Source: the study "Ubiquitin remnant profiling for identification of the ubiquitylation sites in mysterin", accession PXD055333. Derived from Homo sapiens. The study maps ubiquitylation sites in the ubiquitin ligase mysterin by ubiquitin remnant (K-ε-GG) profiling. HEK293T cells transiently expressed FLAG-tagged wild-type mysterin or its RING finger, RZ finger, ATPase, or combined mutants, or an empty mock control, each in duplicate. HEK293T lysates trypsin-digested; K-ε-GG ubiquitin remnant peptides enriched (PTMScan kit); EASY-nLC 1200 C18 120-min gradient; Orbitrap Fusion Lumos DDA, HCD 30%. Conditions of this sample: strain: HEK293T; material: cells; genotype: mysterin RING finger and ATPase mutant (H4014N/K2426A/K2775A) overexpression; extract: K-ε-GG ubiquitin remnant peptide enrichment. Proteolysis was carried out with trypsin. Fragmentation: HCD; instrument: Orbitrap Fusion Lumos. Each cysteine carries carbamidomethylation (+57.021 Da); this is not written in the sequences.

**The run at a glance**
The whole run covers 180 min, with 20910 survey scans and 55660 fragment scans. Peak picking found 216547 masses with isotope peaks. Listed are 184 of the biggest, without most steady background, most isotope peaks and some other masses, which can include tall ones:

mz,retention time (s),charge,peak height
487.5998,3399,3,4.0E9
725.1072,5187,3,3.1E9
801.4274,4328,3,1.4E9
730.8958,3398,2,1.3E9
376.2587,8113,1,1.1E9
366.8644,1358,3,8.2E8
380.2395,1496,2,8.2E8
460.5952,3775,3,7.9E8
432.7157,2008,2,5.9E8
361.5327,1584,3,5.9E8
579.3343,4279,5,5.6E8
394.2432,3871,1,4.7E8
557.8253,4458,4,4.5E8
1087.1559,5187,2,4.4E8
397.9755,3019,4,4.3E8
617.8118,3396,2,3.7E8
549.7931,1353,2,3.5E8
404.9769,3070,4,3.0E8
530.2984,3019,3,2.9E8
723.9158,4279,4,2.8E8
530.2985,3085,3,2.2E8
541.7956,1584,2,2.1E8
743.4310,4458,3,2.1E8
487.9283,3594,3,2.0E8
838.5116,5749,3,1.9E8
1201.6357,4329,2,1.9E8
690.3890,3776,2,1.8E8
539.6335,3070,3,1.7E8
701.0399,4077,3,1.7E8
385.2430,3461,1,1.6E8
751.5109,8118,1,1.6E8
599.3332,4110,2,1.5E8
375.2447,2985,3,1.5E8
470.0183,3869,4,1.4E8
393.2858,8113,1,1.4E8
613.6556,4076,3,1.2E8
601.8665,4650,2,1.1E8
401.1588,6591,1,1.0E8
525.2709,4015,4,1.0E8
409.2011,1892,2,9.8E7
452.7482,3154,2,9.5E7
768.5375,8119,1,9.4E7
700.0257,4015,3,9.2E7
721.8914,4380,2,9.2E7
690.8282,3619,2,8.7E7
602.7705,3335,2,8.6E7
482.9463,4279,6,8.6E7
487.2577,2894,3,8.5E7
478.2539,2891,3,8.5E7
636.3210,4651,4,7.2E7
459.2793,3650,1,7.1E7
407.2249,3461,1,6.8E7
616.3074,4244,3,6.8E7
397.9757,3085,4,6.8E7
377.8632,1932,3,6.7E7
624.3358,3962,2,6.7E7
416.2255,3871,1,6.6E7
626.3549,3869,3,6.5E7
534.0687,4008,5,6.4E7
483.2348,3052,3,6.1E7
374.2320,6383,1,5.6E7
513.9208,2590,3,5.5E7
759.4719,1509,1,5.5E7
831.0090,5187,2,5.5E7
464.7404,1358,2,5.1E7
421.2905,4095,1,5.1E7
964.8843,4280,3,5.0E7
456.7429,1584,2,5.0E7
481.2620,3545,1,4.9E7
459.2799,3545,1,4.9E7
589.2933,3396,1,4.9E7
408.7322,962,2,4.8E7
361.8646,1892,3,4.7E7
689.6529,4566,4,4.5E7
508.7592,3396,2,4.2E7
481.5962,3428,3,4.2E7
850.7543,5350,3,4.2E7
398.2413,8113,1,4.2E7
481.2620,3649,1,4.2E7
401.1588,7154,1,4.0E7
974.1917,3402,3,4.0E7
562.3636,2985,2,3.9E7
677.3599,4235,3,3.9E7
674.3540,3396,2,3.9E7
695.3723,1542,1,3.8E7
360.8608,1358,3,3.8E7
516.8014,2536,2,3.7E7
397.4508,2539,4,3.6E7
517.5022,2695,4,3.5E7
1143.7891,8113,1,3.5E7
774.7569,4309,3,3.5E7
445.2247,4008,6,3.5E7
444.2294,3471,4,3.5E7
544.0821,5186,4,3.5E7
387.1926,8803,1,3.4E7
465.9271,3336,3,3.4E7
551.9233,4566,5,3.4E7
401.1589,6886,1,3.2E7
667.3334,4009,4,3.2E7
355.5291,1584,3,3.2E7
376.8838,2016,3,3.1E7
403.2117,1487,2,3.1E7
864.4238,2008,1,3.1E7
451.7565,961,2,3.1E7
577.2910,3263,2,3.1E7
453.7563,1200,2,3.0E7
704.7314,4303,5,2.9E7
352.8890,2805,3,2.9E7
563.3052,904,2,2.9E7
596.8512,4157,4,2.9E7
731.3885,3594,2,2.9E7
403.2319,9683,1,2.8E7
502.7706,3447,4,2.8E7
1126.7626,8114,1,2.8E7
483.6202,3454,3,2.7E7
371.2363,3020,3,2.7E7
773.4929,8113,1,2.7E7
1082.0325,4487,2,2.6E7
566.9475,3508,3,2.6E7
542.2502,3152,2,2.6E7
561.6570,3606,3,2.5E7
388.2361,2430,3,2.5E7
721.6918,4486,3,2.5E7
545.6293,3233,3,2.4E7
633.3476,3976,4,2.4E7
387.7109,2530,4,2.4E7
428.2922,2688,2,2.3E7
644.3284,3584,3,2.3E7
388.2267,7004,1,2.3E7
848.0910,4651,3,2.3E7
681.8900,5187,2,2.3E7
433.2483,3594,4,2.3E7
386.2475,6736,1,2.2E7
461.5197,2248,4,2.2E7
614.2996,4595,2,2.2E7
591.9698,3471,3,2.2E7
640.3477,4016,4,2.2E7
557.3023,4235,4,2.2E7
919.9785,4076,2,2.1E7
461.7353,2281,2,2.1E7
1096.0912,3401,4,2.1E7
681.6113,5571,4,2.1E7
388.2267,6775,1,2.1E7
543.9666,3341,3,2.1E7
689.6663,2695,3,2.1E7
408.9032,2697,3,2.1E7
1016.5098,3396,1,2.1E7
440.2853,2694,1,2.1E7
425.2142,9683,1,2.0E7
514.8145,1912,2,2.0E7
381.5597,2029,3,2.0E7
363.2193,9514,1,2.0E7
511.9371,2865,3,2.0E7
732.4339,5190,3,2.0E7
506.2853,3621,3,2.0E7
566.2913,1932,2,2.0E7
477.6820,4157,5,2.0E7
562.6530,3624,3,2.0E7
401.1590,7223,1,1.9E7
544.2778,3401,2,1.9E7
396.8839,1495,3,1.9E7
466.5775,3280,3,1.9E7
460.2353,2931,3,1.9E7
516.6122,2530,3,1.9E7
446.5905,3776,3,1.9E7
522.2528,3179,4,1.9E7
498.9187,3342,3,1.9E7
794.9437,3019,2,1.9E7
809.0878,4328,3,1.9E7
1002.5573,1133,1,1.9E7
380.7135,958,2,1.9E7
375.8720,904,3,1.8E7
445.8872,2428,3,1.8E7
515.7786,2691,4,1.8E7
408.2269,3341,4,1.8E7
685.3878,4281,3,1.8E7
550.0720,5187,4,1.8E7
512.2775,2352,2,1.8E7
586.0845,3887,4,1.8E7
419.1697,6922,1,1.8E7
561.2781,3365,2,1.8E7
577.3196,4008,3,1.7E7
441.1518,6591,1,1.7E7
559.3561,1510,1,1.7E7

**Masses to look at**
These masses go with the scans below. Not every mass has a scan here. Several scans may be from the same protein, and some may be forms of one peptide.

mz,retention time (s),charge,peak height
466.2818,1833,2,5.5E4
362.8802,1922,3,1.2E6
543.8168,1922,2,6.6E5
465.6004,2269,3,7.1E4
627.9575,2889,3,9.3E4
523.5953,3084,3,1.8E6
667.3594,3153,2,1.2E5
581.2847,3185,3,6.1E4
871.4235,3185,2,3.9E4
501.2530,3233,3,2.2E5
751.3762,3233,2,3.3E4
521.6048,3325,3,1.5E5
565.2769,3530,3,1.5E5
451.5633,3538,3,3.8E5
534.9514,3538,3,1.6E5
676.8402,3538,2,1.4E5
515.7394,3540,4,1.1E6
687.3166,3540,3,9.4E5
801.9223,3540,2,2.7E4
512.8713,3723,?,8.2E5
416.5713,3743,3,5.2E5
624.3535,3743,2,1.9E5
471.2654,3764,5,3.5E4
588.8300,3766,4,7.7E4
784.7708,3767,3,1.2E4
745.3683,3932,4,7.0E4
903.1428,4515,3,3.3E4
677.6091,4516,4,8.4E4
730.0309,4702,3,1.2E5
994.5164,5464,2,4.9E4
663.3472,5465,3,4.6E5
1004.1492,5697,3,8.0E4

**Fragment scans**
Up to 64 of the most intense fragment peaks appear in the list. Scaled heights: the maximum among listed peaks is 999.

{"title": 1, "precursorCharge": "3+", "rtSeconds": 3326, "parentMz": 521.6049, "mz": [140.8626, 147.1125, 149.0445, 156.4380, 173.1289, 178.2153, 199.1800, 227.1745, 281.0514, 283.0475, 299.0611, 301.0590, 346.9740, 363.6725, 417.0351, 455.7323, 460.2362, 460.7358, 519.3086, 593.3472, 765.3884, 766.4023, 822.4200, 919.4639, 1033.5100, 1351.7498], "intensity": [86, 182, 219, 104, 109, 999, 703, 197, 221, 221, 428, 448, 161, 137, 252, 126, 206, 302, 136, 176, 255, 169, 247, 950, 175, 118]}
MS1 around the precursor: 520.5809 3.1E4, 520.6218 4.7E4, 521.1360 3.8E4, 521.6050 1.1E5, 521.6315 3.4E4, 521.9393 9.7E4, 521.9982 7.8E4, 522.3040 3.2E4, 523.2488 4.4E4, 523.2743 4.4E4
Identified fragments: 147.1125 (y1 +K); 593.3472 (y4 +FGK(gg)); 765.3884 (y6 +GD); 822.4200 (y7 +G); 919.4639 (y8 +P); 460.2362 (y8²⁺); 1033.5100 (y9 +N); 227.1745 (b2 +IL); 199.1800 (a2)
First choice: ILATMNPGGDFGK(gg)K 0.98

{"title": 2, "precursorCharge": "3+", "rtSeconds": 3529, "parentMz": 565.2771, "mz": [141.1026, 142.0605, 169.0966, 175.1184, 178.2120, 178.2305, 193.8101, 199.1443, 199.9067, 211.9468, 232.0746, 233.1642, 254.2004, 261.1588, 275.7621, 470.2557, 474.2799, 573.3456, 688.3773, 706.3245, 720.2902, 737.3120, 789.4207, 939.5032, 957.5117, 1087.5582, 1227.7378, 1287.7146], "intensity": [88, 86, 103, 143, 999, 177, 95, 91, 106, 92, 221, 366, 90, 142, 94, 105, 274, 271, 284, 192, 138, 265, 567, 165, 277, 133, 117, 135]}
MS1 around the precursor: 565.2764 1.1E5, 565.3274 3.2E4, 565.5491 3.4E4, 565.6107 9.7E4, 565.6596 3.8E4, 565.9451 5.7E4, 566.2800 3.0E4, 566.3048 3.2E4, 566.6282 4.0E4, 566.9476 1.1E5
Identified fragments: 175.1184 (y1 +R); 474.2799 (y3 +GK(gg)); 573.3456 (y4 +V); 688.3773 (y5 +D); 789.4207 (y6 +T); 957.5117 (y8 +PA); 261.1588 (b2 +LF); 737.3120 (b6); 939.5032 (y8-H2O); 470.2557 (y8-H2O²⁺); 720.2902 (b6-NH3); 233.1642 (a2); 141.1026 (int PA-CO); 169.0966 (int PA); 232.0746 (int AC)
First choice: LFACMNPATDVGK(gg)R 0.99

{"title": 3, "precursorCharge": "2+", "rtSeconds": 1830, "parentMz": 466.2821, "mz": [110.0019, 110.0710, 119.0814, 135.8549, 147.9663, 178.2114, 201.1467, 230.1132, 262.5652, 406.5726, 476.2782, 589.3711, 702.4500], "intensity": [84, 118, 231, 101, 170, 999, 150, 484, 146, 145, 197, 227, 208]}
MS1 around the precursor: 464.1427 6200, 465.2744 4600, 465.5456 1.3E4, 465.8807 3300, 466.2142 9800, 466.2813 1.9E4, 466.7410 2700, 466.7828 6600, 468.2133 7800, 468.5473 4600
Identified fragments: 476.2782 (y3 +SK(gg)K); 589.3711 (y4 +I); 702.4500 (y5 +I); 230.1132 (b2 +TQ)
First choice: TQIISK(gg)K 0.90 / TQIISKK(gg) 0.10

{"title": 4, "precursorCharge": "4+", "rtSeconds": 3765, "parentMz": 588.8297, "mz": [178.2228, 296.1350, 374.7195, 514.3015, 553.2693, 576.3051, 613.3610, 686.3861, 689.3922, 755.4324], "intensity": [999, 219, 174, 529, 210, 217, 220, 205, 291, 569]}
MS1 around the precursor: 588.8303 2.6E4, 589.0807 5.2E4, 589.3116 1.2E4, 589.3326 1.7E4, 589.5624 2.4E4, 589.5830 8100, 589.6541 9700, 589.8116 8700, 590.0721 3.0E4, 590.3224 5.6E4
Identified fragments: 514.3015 (y5); 613.3610 (y6 +V); 576.3051 (y10²⁺); 689.3922 (y12²⁺ +LI); 686.3861 (y17³⁺); 296.1350 (b3 +ASH)
First choice: ASHPIVQK(gg)LICQHIVPGNVK 0.90

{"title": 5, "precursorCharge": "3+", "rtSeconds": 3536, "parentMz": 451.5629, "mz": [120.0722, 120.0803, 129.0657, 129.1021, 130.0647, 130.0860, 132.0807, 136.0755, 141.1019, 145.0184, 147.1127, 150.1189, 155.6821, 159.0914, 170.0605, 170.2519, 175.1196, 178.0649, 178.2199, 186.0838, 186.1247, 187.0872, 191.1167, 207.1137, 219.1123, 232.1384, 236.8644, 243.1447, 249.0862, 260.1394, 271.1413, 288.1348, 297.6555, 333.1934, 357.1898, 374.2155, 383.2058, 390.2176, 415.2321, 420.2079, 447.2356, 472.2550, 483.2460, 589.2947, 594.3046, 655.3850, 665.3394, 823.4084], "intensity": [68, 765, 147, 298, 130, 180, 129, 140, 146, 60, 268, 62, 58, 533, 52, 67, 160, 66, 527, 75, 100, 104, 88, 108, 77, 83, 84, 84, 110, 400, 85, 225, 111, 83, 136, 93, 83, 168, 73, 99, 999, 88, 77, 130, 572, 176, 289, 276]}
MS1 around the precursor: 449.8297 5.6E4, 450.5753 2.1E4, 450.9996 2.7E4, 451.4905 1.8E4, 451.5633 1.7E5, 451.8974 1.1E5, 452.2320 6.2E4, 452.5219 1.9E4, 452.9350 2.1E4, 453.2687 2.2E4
Identified fragments: 147.1127 (y1 +K); 333.1934 (y2 +W); 390.2176 (y3 +G); 447.2356 (y4 +G); 594.3046 (y5 +F); 297.6555 (y5²⁺); 665.3394 (y6 +A); 823.4084 (y8 +GT); 288.1348 (b2 +TW); 129.1021 (y1-H2O); 130.0860 (y1-NH3); 260.1394 (a2); 191.1167 (int AF-CO); 219.1123 (int AF); 472.2550 (int K(gg)GTA); 120.0803 (imm(F)); 159.0914 (imm(W))
First choice: TWK(gg)GTAFGGWK 0.99

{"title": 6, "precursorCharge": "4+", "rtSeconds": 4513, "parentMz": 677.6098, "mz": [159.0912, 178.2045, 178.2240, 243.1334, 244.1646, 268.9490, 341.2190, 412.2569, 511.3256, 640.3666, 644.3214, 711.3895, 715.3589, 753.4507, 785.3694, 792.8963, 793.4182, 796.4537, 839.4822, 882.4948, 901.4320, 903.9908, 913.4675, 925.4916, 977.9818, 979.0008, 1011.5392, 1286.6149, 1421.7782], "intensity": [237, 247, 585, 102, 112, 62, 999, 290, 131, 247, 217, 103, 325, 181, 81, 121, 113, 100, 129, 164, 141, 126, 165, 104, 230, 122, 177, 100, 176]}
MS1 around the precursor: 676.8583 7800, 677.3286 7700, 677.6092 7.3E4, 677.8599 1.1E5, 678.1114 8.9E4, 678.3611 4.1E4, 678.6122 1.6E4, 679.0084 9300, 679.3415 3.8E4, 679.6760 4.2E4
Identified fragments: 244.1646 (y2 +PK); 341.2190 (y3 +P); 412.2569 (y4 +A); 511.3256 (y5 +V); 640.3666 (y6 +E); 753.4507 (y7 +I); 882.4948 (y8 +E); 1011.5392 (y9 +E); 1421.7782 (y13); 711.3895 (y13²⁺); 839.4822 (y16²⁺ +AGK); 903.9908 (y17²⁺ +E); 644.3214 (b5); 715.3589 (b6 +A); 901.4320 (b7 +W); 1286.6149 (b11); 913.4675 (b16²⁺); 977.9818 (b17²⁺ +E); 243.1334 (int IE); 159.0912 (imm(W))
First choice: CK(gg)AAVAWEAGKPLSIEEIEVAPPK 0.99

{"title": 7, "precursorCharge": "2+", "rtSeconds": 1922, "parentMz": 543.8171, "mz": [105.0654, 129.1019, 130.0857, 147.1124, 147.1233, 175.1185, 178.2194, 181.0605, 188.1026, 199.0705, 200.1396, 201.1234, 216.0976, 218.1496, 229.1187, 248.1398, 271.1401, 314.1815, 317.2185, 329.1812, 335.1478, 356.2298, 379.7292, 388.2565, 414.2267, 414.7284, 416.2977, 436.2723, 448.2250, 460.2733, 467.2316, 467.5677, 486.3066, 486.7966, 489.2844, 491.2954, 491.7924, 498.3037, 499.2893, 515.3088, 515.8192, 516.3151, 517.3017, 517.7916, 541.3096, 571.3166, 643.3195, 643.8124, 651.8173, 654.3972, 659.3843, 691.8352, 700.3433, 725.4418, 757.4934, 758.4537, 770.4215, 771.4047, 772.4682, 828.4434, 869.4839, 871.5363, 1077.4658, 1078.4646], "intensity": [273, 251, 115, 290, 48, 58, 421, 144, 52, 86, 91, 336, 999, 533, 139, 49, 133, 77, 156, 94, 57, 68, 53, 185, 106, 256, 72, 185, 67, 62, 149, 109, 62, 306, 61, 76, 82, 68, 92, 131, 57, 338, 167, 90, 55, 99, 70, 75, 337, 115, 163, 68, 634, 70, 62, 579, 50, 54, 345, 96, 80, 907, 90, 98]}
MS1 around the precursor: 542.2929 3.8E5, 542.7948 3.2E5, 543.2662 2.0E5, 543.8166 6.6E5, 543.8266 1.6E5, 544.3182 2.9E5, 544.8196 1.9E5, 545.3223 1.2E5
Identified fragments: 147.1124 (y1 +K); 218.1496 (y2 +A); 317.2185 (y3 +V); 388.2565 (y4 +A); 516.3151 (y5 +Q); 758.4537 (y6 +K(gg)); 379.7292 (y6²⁺); 871.5363 (y7 +L); 436.2723 (y7²⁺); 216.0976 (b2 +SQ); 329.1812 (b3 +L); 571.3166 (b4 +K(gg)); 770.4215 (b6 +QA); 869.4839 (b7 +V); 129.1019 (y1-H2O); 130.0857 (y1-NH3); 200.1396 (y2-H2O); 201.1234 (y2-NH3); 499.2893 (y5-NH3); 491.7924 (y8-NH3²⁺); 199.0705 (b2-NH3); 188.1026 (a2); 356.2298 (int LK(gg)); 541.3096 (int K(gg)QAV)
First choice: SQLK(gg)QAVAK 0.99

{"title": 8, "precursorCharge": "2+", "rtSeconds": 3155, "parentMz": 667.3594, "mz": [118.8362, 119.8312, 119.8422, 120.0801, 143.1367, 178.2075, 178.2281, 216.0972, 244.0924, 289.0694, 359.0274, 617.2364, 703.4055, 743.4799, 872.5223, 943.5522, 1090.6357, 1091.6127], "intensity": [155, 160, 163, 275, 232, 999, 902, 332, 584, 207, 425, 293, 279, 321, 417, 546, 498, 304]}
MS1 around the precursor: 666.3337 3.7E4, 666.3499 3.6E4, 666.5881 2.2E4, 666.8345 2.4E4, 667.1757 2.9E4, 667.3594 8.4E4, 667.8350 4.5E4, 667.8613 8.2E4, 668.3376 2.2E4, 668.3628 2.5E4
Identified fragments: 743.4799 (y6); 872.5223 (y7 +E); 943.5522 (y8 +A); 1090.6357 (y9 +F); 244.0924 (b2 +NE); 216.0972 (a2); 120.0801 (imm(F))
First choice: NEFAEK(gg)AGIIK 0.70 / NEFAEKAGIIK(gg) 0.20

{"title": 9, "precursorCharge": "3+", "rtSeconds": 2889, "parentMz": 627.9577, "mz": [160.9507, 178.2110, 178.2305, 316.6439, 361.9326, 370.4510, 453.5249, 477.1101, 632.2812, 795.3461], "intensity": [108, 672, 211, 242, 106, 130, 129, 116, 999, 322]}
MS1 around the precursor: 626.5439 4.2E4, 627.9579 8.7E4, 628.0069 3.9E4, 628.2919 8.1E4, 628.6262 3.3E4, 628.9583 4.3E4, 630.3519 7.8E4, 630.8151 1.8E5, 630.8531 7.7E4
Identified fragments: 632.2812 (y5); 316.6439 (y5²⁺); 795.3461 (y6 +Y)
First choice: GTICK(gg)EANVYPAECR 0.60

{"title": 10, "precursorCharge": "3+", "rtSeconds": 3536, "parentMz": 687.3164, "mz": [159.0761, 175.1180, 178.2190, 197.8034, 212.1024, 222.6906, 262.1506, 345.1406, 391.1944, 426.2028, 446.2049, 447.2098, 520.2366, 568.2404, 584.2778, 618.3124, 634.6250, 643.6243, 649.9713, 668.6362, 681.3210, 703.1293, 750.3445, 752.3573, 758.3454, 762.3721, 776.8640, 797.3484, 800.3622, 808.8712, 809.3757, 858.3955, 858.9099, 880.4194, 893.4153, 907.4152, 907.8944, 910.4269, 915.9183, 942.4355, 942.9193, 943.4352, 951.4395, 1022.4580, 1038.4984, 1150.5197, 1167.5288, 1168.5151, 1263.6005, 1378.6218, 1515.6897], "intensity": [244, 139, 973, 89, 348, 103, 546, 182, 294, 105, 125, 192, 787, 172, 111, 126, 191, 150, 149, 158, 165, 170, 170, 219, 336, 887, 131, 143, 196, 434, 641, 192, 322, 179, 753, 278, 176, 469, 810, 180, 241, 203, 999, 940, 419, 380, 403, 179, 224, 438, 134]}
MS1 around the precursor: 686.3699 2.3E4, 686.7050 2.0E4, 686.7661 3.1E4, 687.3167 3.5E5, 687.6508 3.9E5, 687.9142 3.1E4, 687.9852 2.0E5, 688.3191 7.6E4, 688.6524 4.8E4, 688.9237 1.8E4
Identified fragments: 175.1180 (y1 +R); 262.1506 (y2 +S); 391.1944 (y3 +E); 520.2366 (y4 +E); 762.3721 (y5 +K(gg)); 893.4153 (y6 +M); 447.2098 (y6²⁺); 1022.4580 (y7 +E); 1150.5197 (y8 +Q); 1263.6005 (y9 +L); 1378.6218 (y10 +D); 1515.6897 (y11 +H); 758.3454 (y11²⁺); 808.8712 (y12²⁺ +T); 858.3955 (y13²⁺ +V); 915.9183 (y14²⁺ +D); 951.4395 (y15²⁺ +A); 634.6250 (y15³⁺); 159.0761 (b2 +GT); 345.1406 (b4 +AD); 797.3484 (b8); 910.4269 (b9 +L); 1038.4984 (b10 +Q); 1167.5288 (b11 +E); 800.3622 (y12-NH3²⁺); 907.4152 (y14-NH3²⁺); 942.4355 (y15-H2O²⁺); 942.9193 (y15-NH3²⁺); 212.1024 (b3-H2O); 426.2028 (b5-H2O); 681.3210 (parent-H2O³⁺); 809.3757 (y12²⁺ isotope)
First choice: GTADVTHDLQEMK(gg)EESR 0.99

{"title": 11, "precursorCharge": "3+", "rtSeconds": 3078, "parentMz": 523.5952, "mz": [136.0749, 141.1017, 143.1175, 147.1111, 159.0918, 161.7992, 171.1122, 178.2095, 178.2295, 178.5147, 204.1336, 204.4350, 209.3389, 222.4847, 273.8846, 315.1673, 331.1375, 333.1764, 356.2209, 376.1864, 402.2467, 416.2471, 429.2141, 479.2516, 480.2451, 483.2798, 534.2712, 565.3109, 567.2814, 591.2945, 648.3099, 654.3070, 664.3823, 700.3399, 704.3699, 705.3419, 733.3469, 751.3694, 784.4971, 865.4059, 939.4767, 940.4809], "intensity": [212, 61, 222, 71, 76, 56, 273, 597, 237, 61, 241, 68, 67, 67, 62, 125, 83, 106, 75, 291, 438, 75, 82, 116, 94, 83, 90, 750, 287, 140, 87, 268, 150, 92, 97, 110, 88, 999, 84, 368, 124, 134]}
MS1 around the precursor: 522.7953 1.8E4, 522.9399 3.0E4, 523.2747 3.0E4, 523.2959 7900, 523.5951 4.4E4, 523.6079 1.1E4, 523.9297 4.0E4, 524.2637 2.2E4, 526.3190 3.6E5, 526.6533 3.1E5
Identified fragments: 147.1111 (y1 +K); 204.1336 (y2 +G); 333.1764 (y3 +E); 480.2451 (y4 +F); 567.2814 (y5 +S); 654.3070 (y6 +S); 751.3694 (y7 +P); 376.1864 (y7²⁺); 865.4059 (y8 +N); 171.1122 (b2 +IG); 315.1673 (b4 +GS); 704.3699 (b6 +FK(gg)); 733.3469 (y7-H2O); 143.1175 (a2)
First choice: IGGSFK(gg)NPSSFEGK 0.99

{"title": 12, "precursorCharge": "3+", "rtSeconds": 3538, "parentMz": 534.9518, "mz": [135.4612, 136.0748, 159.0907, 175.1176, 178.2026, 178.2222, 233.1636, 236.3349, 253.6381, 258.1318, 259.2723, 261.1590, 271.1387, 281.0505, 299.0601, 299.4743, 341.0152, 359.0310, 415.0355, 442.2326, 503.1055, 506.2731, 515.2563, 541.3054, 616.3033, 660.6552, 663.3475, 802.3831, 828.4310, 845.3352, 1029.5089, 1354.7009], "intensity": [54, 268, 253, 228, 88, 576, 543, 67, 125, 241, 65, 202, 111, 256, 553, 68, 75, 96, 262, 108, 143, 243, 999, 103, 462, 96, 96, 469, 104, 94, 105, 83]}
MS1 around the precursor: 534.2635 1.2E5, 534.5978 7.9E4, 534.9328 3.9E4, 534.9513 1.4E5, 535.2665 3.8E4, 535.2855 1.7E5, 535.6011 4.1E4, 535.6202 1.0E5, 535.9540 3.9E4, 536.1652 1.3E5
Identified fragments: 175.1176 (y1 +R); 515.2563 (y4 +PQD); 258.1318 (y4²⁺); 616.3033 (y5 +T); 802.3831 (y6 +W); 1029.5089 (y8 +QV); 261.1590 (b2 +FL); 233.1636 (a2); 541.3054 (int AK(gg)QV); 159.0907 (imm(W))
First choice: FLAK(gg)QVWTPQDR 0.99

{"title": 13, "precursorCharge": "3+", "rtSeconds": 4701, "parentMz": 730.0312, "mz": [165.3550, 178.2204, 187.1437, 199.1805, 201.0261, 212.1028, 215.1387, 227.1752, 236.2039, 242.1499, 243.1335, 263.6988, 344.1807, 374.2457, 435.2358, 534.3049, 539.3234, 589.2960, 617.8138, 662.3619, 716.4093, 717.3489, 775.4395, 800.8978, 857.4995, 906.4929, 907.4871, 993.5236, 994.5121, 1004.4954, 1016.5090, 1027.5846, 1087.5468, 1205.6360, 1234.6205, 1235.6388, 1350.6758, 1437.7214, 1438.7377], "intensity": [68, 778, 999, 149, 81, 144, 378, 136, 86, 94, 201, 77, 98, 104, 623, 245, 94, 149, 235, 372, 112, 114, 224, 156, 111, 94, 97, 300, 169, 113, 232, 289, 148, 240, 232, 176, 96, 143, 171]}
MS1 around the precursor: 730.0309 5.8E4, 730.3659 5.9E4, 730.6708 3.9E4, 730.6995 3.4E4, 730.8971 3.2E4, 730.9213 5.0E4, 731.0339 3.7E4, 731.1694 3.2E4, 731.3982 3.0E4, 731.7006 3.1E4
Identified fragments: 435.2358 (y3 +PYR); 534.3049 (y4 +V); 662.3619 (y5 +Q); 775.4395 (y6 +I); 906.4929 (y7 +M); 993.5236 (y8 +S); 1235.6388 (y9 +K(gg)); 1350.6758 (y10 +D); 1437.7214 (y11 +S); 800.8978 (y12²⁺ +Y); 215.1387 (b2 +TI); 344.1807 (b3 +E); 187.1437 (a2); 242.1499 (int IQ); 243.1335 (int IE)
First choice: TIELMYSDK(gg)SMIQVPYR 0.99

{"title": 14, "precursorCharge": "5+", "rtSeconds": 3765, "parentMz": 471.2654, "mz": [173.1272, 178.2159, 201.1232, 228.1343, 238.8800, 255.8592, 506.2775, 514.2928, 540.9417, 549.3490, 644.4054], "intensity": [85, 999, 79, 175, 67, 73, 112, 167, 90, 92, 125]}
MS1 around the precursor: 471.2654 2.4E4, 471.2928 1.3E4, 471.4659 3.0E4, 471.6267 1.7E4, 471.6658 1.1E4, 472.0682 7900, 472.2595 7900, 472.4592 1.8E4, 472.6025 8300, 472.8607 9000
Identified fragments: 514.2928 (y5); 506.2775 (b5)
First choice: ASHPIVQK(gg)LICQHIVPGNVK 0.60

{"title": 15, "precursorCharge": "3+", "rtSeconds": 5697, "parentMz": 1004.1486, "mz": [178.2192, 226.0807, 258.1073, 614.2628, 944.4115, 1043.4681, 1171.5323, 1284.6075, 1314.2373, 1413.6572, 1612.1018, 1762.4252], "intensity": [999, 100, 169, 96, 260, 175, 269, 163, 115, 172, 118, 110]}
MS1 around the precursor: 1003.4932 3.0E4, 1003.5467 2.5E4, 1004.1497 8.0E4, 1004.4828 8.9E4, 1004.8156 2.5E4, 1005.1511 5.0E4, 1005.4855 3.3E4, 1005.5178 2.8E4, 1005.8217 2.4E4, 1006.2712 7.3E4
Identified fragments: 944.4115 (y8); 1043.4681 (y9 +V); 1171.5323 (y10 +Q); 1284.6075 (y11 +L); 1413.6572 (y12 +E); 258.1073 (b2 +EQ)
First choice: EQNGDVK(gg)EAASILQELQVETYGSMEK 0.60

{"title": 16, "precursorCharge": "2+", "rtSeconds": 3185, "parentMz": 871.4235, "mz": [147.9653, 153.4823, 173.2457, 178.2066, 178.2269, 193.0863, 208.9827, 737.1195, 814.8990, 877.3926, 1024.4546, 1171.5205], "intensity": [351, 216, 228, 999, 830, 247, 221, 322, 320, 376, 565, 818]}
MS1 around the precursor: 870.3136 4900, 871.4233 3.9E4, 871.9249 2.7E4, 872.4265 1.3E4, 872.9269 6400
Identified fragments: 877.3926 (y7); 1024.4546 (y8 +F); 1171.5205 (y9 +F)
First choice: INTK(gg)FFQEENTEK 0.90

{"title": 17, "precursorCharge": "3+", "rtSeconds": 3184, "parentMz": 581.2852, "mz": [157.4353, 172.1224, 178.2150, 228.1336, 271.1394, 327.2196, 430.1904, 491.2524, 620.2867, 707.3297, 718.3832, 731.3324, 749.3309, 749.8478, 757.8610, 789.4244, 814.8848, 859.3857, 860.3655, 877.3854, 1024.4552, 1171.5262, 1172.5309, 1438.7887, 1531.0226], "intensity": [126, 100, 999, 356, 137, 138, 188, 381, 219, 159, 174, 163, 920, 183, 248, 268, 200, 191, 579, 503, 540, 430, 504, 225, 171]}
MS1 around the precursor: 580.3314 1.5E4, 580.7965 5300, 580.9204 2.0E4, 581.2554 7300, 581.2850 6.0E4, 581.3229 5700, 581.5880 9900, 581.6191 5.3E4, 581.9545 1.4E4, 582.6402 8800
Same neutral mass as scan 16, in a different charge state and at about the same time. Recurring here: that scan's y7, y8 and y9.
Identified fragments: 491.2524 (y4); 620.2867 (y5 +E); 749.3309 (y6 +E); 877.3854 (y7 +Q); 1024.4552 (y8 +F); 1171.5262 (y9 +F); 707.3297 (y10²⁺ +K(gg)); 757.8610 (y11²⁺ +T); 814.8848 (y12²⁺ +N); 228.1336 (b2 +IN); 718.3832 (b5 +TK(gg)F); 859.3857 (y7-H2O); 860.3655 (y7-NH3); 430.1904 (y7-H2O²⁺); 1172.5309 (y9 isotope)
First choice: INTK(gg)FFQEENTEK 0.99

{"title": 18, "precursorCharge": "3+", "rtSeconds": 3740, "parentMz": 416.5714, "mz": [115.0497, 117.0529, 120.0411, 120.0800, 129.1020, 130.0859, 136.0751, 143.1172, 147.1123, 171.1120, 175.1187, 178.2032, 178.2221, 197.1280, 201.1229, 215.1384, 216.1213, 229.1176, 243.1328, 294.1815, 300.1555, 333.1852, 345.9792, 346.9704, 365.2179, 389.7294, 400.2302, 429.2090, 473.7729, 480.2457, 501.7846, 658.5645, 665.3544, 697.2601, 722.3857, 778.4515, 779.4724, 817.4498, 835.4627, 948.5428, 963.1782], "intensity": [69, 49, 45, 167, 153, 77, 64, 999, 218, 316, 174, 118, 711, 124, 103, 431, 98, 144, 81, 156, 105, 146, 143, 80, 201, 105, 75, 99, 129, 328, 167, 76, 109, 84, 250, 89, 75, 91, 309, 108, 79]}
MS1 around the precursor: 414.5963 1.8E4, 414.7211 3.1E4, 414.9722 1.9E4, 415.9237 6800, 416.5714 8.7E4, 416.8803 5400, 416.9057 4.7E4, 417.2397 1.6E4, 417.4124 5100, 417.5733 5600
Identified fragments: 147.1123 (y1 +K); 294.1815 (y2 +F); 365.2179 (y3 +A); 480.2457 (y4 +D); 722.3857 (y5 +K(gg)); 835.4627 (y6 +L); 948.5428 (y7 +I); 171.1120 (b2 +AV); 300.1555 (b3 +E); 129.1020 (y1-H2O); 130.0859 (y1-NH3); 817.4498 (y6-H2O); 143.1172 (a2); 201.1229 (int VE-CO); 215.1384 (int EI-CO); 229.1176 (int VE); 243.1328 (int EI); 429.2090 (int K(gg)DA); 120.0800 (imm(F))
First choice: AVEILK(gg)DAFK 0.99

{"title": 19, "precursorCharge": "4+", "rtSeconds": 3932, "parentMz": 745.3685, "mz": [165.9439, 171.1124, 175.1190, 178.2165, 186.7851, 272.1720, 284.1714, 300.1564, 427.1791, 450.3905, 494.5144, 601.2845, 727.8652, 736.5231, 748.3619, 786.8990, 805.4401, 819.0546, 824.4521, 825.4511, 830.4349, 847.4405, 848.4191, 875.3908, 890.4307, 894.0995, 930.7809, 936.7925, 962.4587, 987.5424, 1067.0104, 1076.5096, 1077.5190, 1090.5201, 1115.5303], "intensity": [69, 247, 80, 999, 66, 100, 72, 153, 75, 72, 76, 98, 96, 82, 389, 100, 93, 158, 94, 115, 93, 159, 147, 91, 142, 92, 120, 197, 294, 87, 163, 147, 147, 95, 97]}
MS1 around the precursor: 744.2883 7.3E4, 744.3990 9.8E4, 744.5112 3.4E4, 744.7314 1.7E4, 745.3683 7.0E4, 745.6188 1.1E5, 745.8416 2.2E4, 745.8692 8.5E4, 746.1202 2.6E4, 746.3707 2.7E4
Identified fragments: 284.1714 (y2 +HK); 748.3619 (y6); 847.4405 (y7 +V); 962.4587 (y8 +D); 1090.5201 (y9 +Q); 875.3908 (y15²⁺); 936.7925 (y23³⁺); 171.1124 (b2 +AV); 300.1564 (b3 +E); 987.5424 (b9); 601.2845 (y10-NH3²⁺)
First choice: AVEILKDAFK(gg)SNDSQQQDVSEFTHK 0.55 / AVEILK(gg)DAFKSNDSQQQDVSEFTHK 0.35

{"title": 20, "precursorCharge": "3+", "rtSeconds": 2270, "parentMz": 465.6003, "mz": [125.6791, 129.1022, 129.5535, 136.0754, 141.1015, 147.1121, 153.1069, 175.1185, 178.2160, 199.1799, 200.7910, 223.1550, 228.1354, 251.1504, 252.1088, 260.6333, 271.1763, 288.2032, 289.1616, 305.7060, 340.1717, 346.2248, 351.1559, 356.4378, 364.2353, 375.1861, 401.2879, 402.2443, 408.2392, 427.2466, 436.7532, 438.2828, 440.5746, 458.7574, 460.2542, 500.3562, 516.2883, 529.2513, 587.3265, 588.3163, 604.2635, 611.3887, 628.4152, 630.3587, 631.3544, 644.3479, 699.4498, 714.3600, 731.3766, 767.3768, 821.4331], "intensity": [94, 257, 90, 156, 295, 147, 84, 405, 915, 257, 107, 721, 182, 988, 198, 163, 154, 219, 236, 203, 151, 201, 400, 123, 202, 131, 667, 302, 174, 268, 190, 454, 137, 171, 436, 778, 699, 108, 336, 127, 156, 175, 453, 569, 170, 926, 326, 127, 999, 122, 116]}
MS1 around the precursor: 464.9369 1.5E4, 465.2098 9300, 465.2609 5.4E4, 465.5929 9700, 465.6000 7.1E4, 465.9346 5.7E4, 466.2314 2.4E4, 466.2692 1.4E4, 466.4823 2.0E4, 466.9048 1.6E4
Identified fragments: 175.1185 (y1 +R); 288.2032 (y2 +I); 401.2879 (y3 +L); 500.3562 (y4 +V); 628.4152 (y5 +Q); 699.4498 (y6 +A); 252.1088 (b2 +HN); 767.3768 (b6); 271.1763 (y2-NH3); 611.3887 (y5-NH3); 375.1861 (b6-H2O²⁺)
First choice: HNK(gg)TTAQVLIR 0.99

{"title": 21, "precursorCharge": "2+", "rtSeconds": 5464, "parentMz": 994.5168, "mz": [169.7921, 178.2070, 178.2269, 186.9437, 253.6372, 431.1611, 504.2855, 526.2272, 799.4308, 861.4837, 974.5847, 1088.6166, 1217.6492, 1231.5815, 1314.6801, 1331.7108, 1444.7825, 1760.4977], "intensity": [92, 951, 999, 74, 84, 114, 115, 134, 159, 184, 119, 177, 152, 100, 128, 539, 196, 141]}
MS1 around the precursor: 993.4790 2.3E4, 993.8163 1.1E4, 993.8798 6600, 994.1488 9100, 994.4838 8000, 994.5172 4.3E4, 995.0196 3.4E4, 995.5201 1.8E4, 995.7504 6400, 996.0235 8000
Identified fragments: 504.2855 (y3 +SK(gg)R); 861.4837 (y6 +MLL); 974.5847 (y7 +I); 1088.6166 (y8 +N); 1217.6492 (y9 +E); 1331.7108 (y10 +N); 1444.7825 (y11 +L); 431.1611 (b3 +EWD); 1314.6801 (y10-NH3); 526.2272 (b4-H2O)
First choice: EWDLLNENIMLLSK(gg)R 0.99

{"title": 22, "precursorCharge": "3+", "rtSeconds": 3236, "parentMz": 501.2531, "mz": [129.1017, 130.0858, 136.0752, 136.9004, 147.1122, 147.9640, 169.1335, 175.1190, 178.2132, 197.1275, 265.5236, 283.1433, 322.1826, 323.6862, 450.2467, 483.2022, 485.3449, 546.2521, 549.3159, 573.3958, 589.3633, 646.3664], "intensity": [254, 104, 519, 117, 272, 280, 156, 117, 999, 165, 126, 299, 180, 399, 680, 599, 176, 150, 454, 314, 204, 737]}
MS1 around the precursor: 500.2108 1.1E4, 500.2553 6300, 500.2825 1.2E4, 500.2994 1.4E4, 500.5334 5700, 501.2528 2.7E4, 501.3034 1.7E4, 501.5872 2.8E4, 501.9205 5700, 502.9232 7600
Identified fragments: 175.1190 (y1 +R); 450.2467 (y3 +FQ); 549.3159 (y4 +V); 646.3664 (y5 +P); 323.6862 (y5²⁺); 283.1433 (a2); 169.1335 (int PV-CO); 197.1275 (int PV); 546.2521 (int K(gg)DTS); 136.0752 (imm(Y))
First choice: YFK(gg)DTSPVFQR 0.90

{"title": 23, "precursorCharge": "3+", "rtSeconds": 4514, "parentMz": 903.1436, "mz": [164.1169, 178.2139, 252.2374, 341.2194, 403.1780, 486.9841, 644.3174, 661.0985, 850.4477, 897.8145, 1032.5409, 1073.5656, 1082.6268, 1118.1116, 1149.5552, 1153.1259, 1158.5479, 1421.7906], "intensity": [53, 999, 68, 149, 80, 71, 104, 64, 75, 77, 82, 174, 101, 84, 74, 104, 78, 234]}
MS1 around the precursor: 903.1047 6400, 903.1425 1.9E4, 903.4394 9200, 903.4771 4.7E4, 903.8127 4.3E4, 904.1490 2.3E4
Same neutral mass as scan 6, in a different charge state and at about the same time. Recurring here: scan 6's b5, y3 and y13.
Identified fragments: 341.2194 (y3 +PPK); 1421.7906 (y13); 1032.5409 (y19²⁺); 1153.1259 (y22²⁺ +AAV); 403.1780 (b2 +CK(gg)); 644.3174 (b5 +AAV); 1158.5479 (b10); 1073.5656 (y20-NH3²⁺)
First choice: CK(gg)AAVAWEAGKPLSIEEIEVAPPK 0.60

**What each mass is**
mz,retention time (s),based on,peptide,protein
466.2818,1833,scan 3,TQIISK(gg)K (site uncertain),PSMD12
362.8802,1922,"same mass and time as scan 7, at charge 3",SQLK(gg)QAVAK,PSMD12
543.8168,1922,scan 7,SQLK(gg)QAVAK,PSMD12
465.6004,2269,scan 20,HNK(gg)TTAQVLIR,AKR1B1
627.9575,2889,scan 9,GTICK(gg)EANVYPAECR (uncertain),"POLR1B, if the peptide is right"
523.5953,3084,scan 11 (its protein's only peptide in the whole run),IGGSFK(gg)NPSSFEGK,SC5D (rests on one peptide)
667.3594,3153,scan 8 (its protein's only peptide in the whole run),NEFAEK(gg)AGIIK (site uncertain),TRAPPC13 (rests on one peptide)
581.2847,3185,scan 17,INTK(gg)FFQEENTEK,PSMD12
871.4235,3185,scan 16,INTK(gg)FFQEENTEK,PSMD12
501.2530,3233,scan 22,YFK(gg)DTSPVFQR,MDN1
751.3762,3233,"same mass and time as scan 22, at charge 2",YFK(gg)DTSPVFQR,MDN1
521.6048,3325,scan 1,ILATMNPGGDFGK(gg)K,MDN1
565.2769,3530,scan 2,LFACMNPATDVGK(gg)R,MDN1
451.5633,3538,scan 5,TWK(gg)GTAFGGWK,ADH5
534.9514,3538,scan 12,FLAK(gg)QVWTPQDR,MDN1
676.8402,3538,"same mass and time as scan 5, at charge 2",TWK(gg)GTAFGGWK,ADH5
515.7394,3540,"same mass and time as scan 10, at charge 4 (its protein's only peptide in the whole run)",GTADVTHDLQEMK(gg)EESR,SLC2A1 (rests on one peptide)
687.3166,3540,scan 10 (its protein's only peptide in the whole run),GTADVTHDLQEMK(gg)EESR,SLC2A1 (rests on one peptide)
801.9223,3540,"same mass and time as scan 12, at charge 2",FLAK(gg)QVWTPQDR,MDN1
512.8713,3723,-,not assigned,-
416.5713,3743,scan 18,AVEILK(gg)DAFK,USP25
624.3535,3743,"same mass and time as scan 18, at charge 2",AVEILK(gg)DAFK,USP25
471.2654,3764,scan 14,ASHPIVQK(gg)LICQHIVPGNVK (uncertain),"MDN1, if the peptide is right"
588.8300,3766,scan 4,ASHPIVQK(gg)LICQHIVPGNVK,MDN1
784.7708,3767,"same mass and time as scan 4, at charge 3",ASHPIVQK(gg)LICQHIVPGNVK,MDN1
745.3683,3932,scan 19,AVEILKDAFK(gg)SNDSQQQDVSEFTHK (site uncertain),USP25
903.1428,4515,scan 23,CK(gg)AAVAWEAGKPLSIEEIEVAPPK (uncertain),"ADH5, if the peptide is right"
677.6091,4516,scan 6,CK(gg)AAVAWEAGKPLSIEEIEVAPPK,ADH5
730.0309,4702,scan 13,TIELMYSDK(gg)SMIQVPYR,USP25
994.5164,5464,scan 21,EWDLLNENIMLLSK(gg)R,PSMD12
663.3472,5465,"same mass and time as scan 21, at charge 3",EWDLLNENIMLLSK(gg)R,PSMD12
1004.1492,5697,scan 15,EQNGDVK(gg)EAASILQELQVETYGSMEK (uncertain),"PSMD12, if the peptide is right"

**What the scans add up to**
- Scans 1, 2, 4, 12 and 22: 5 peptides of Midasin (MDN1, Q9NU22). These scans cover residues 30-41, 115-125, 879-892, 1001-1020 and 1517-1530 of its 5596 residues. Scan 14 may belong here too.
- Scans 3, 7, 16, 17 and 21: 4 peptides of 26S proteasome non-ATPase regulatory subunit 12 (PSMD12, O00232). These scans cover residues 79-93, 95-103 and 202-221 of its 456 residues. Scan 15 may belong here too.
- Scans 5 and 6: 2 peptides of Alcohol dehydrogenase class-3 (ADH5, P11766). These scans cover residues 8-31 and 313-323 of its 374 residues. Scan 23 may belong here too.
- Scans 13, 18 and 19: 3 peptides of Ubiquitin carboxyl-terminal hydrolase 25 (USP25, Q9UHP3). These scans cover residues 245-269 and 576-592 of its 1055 residues.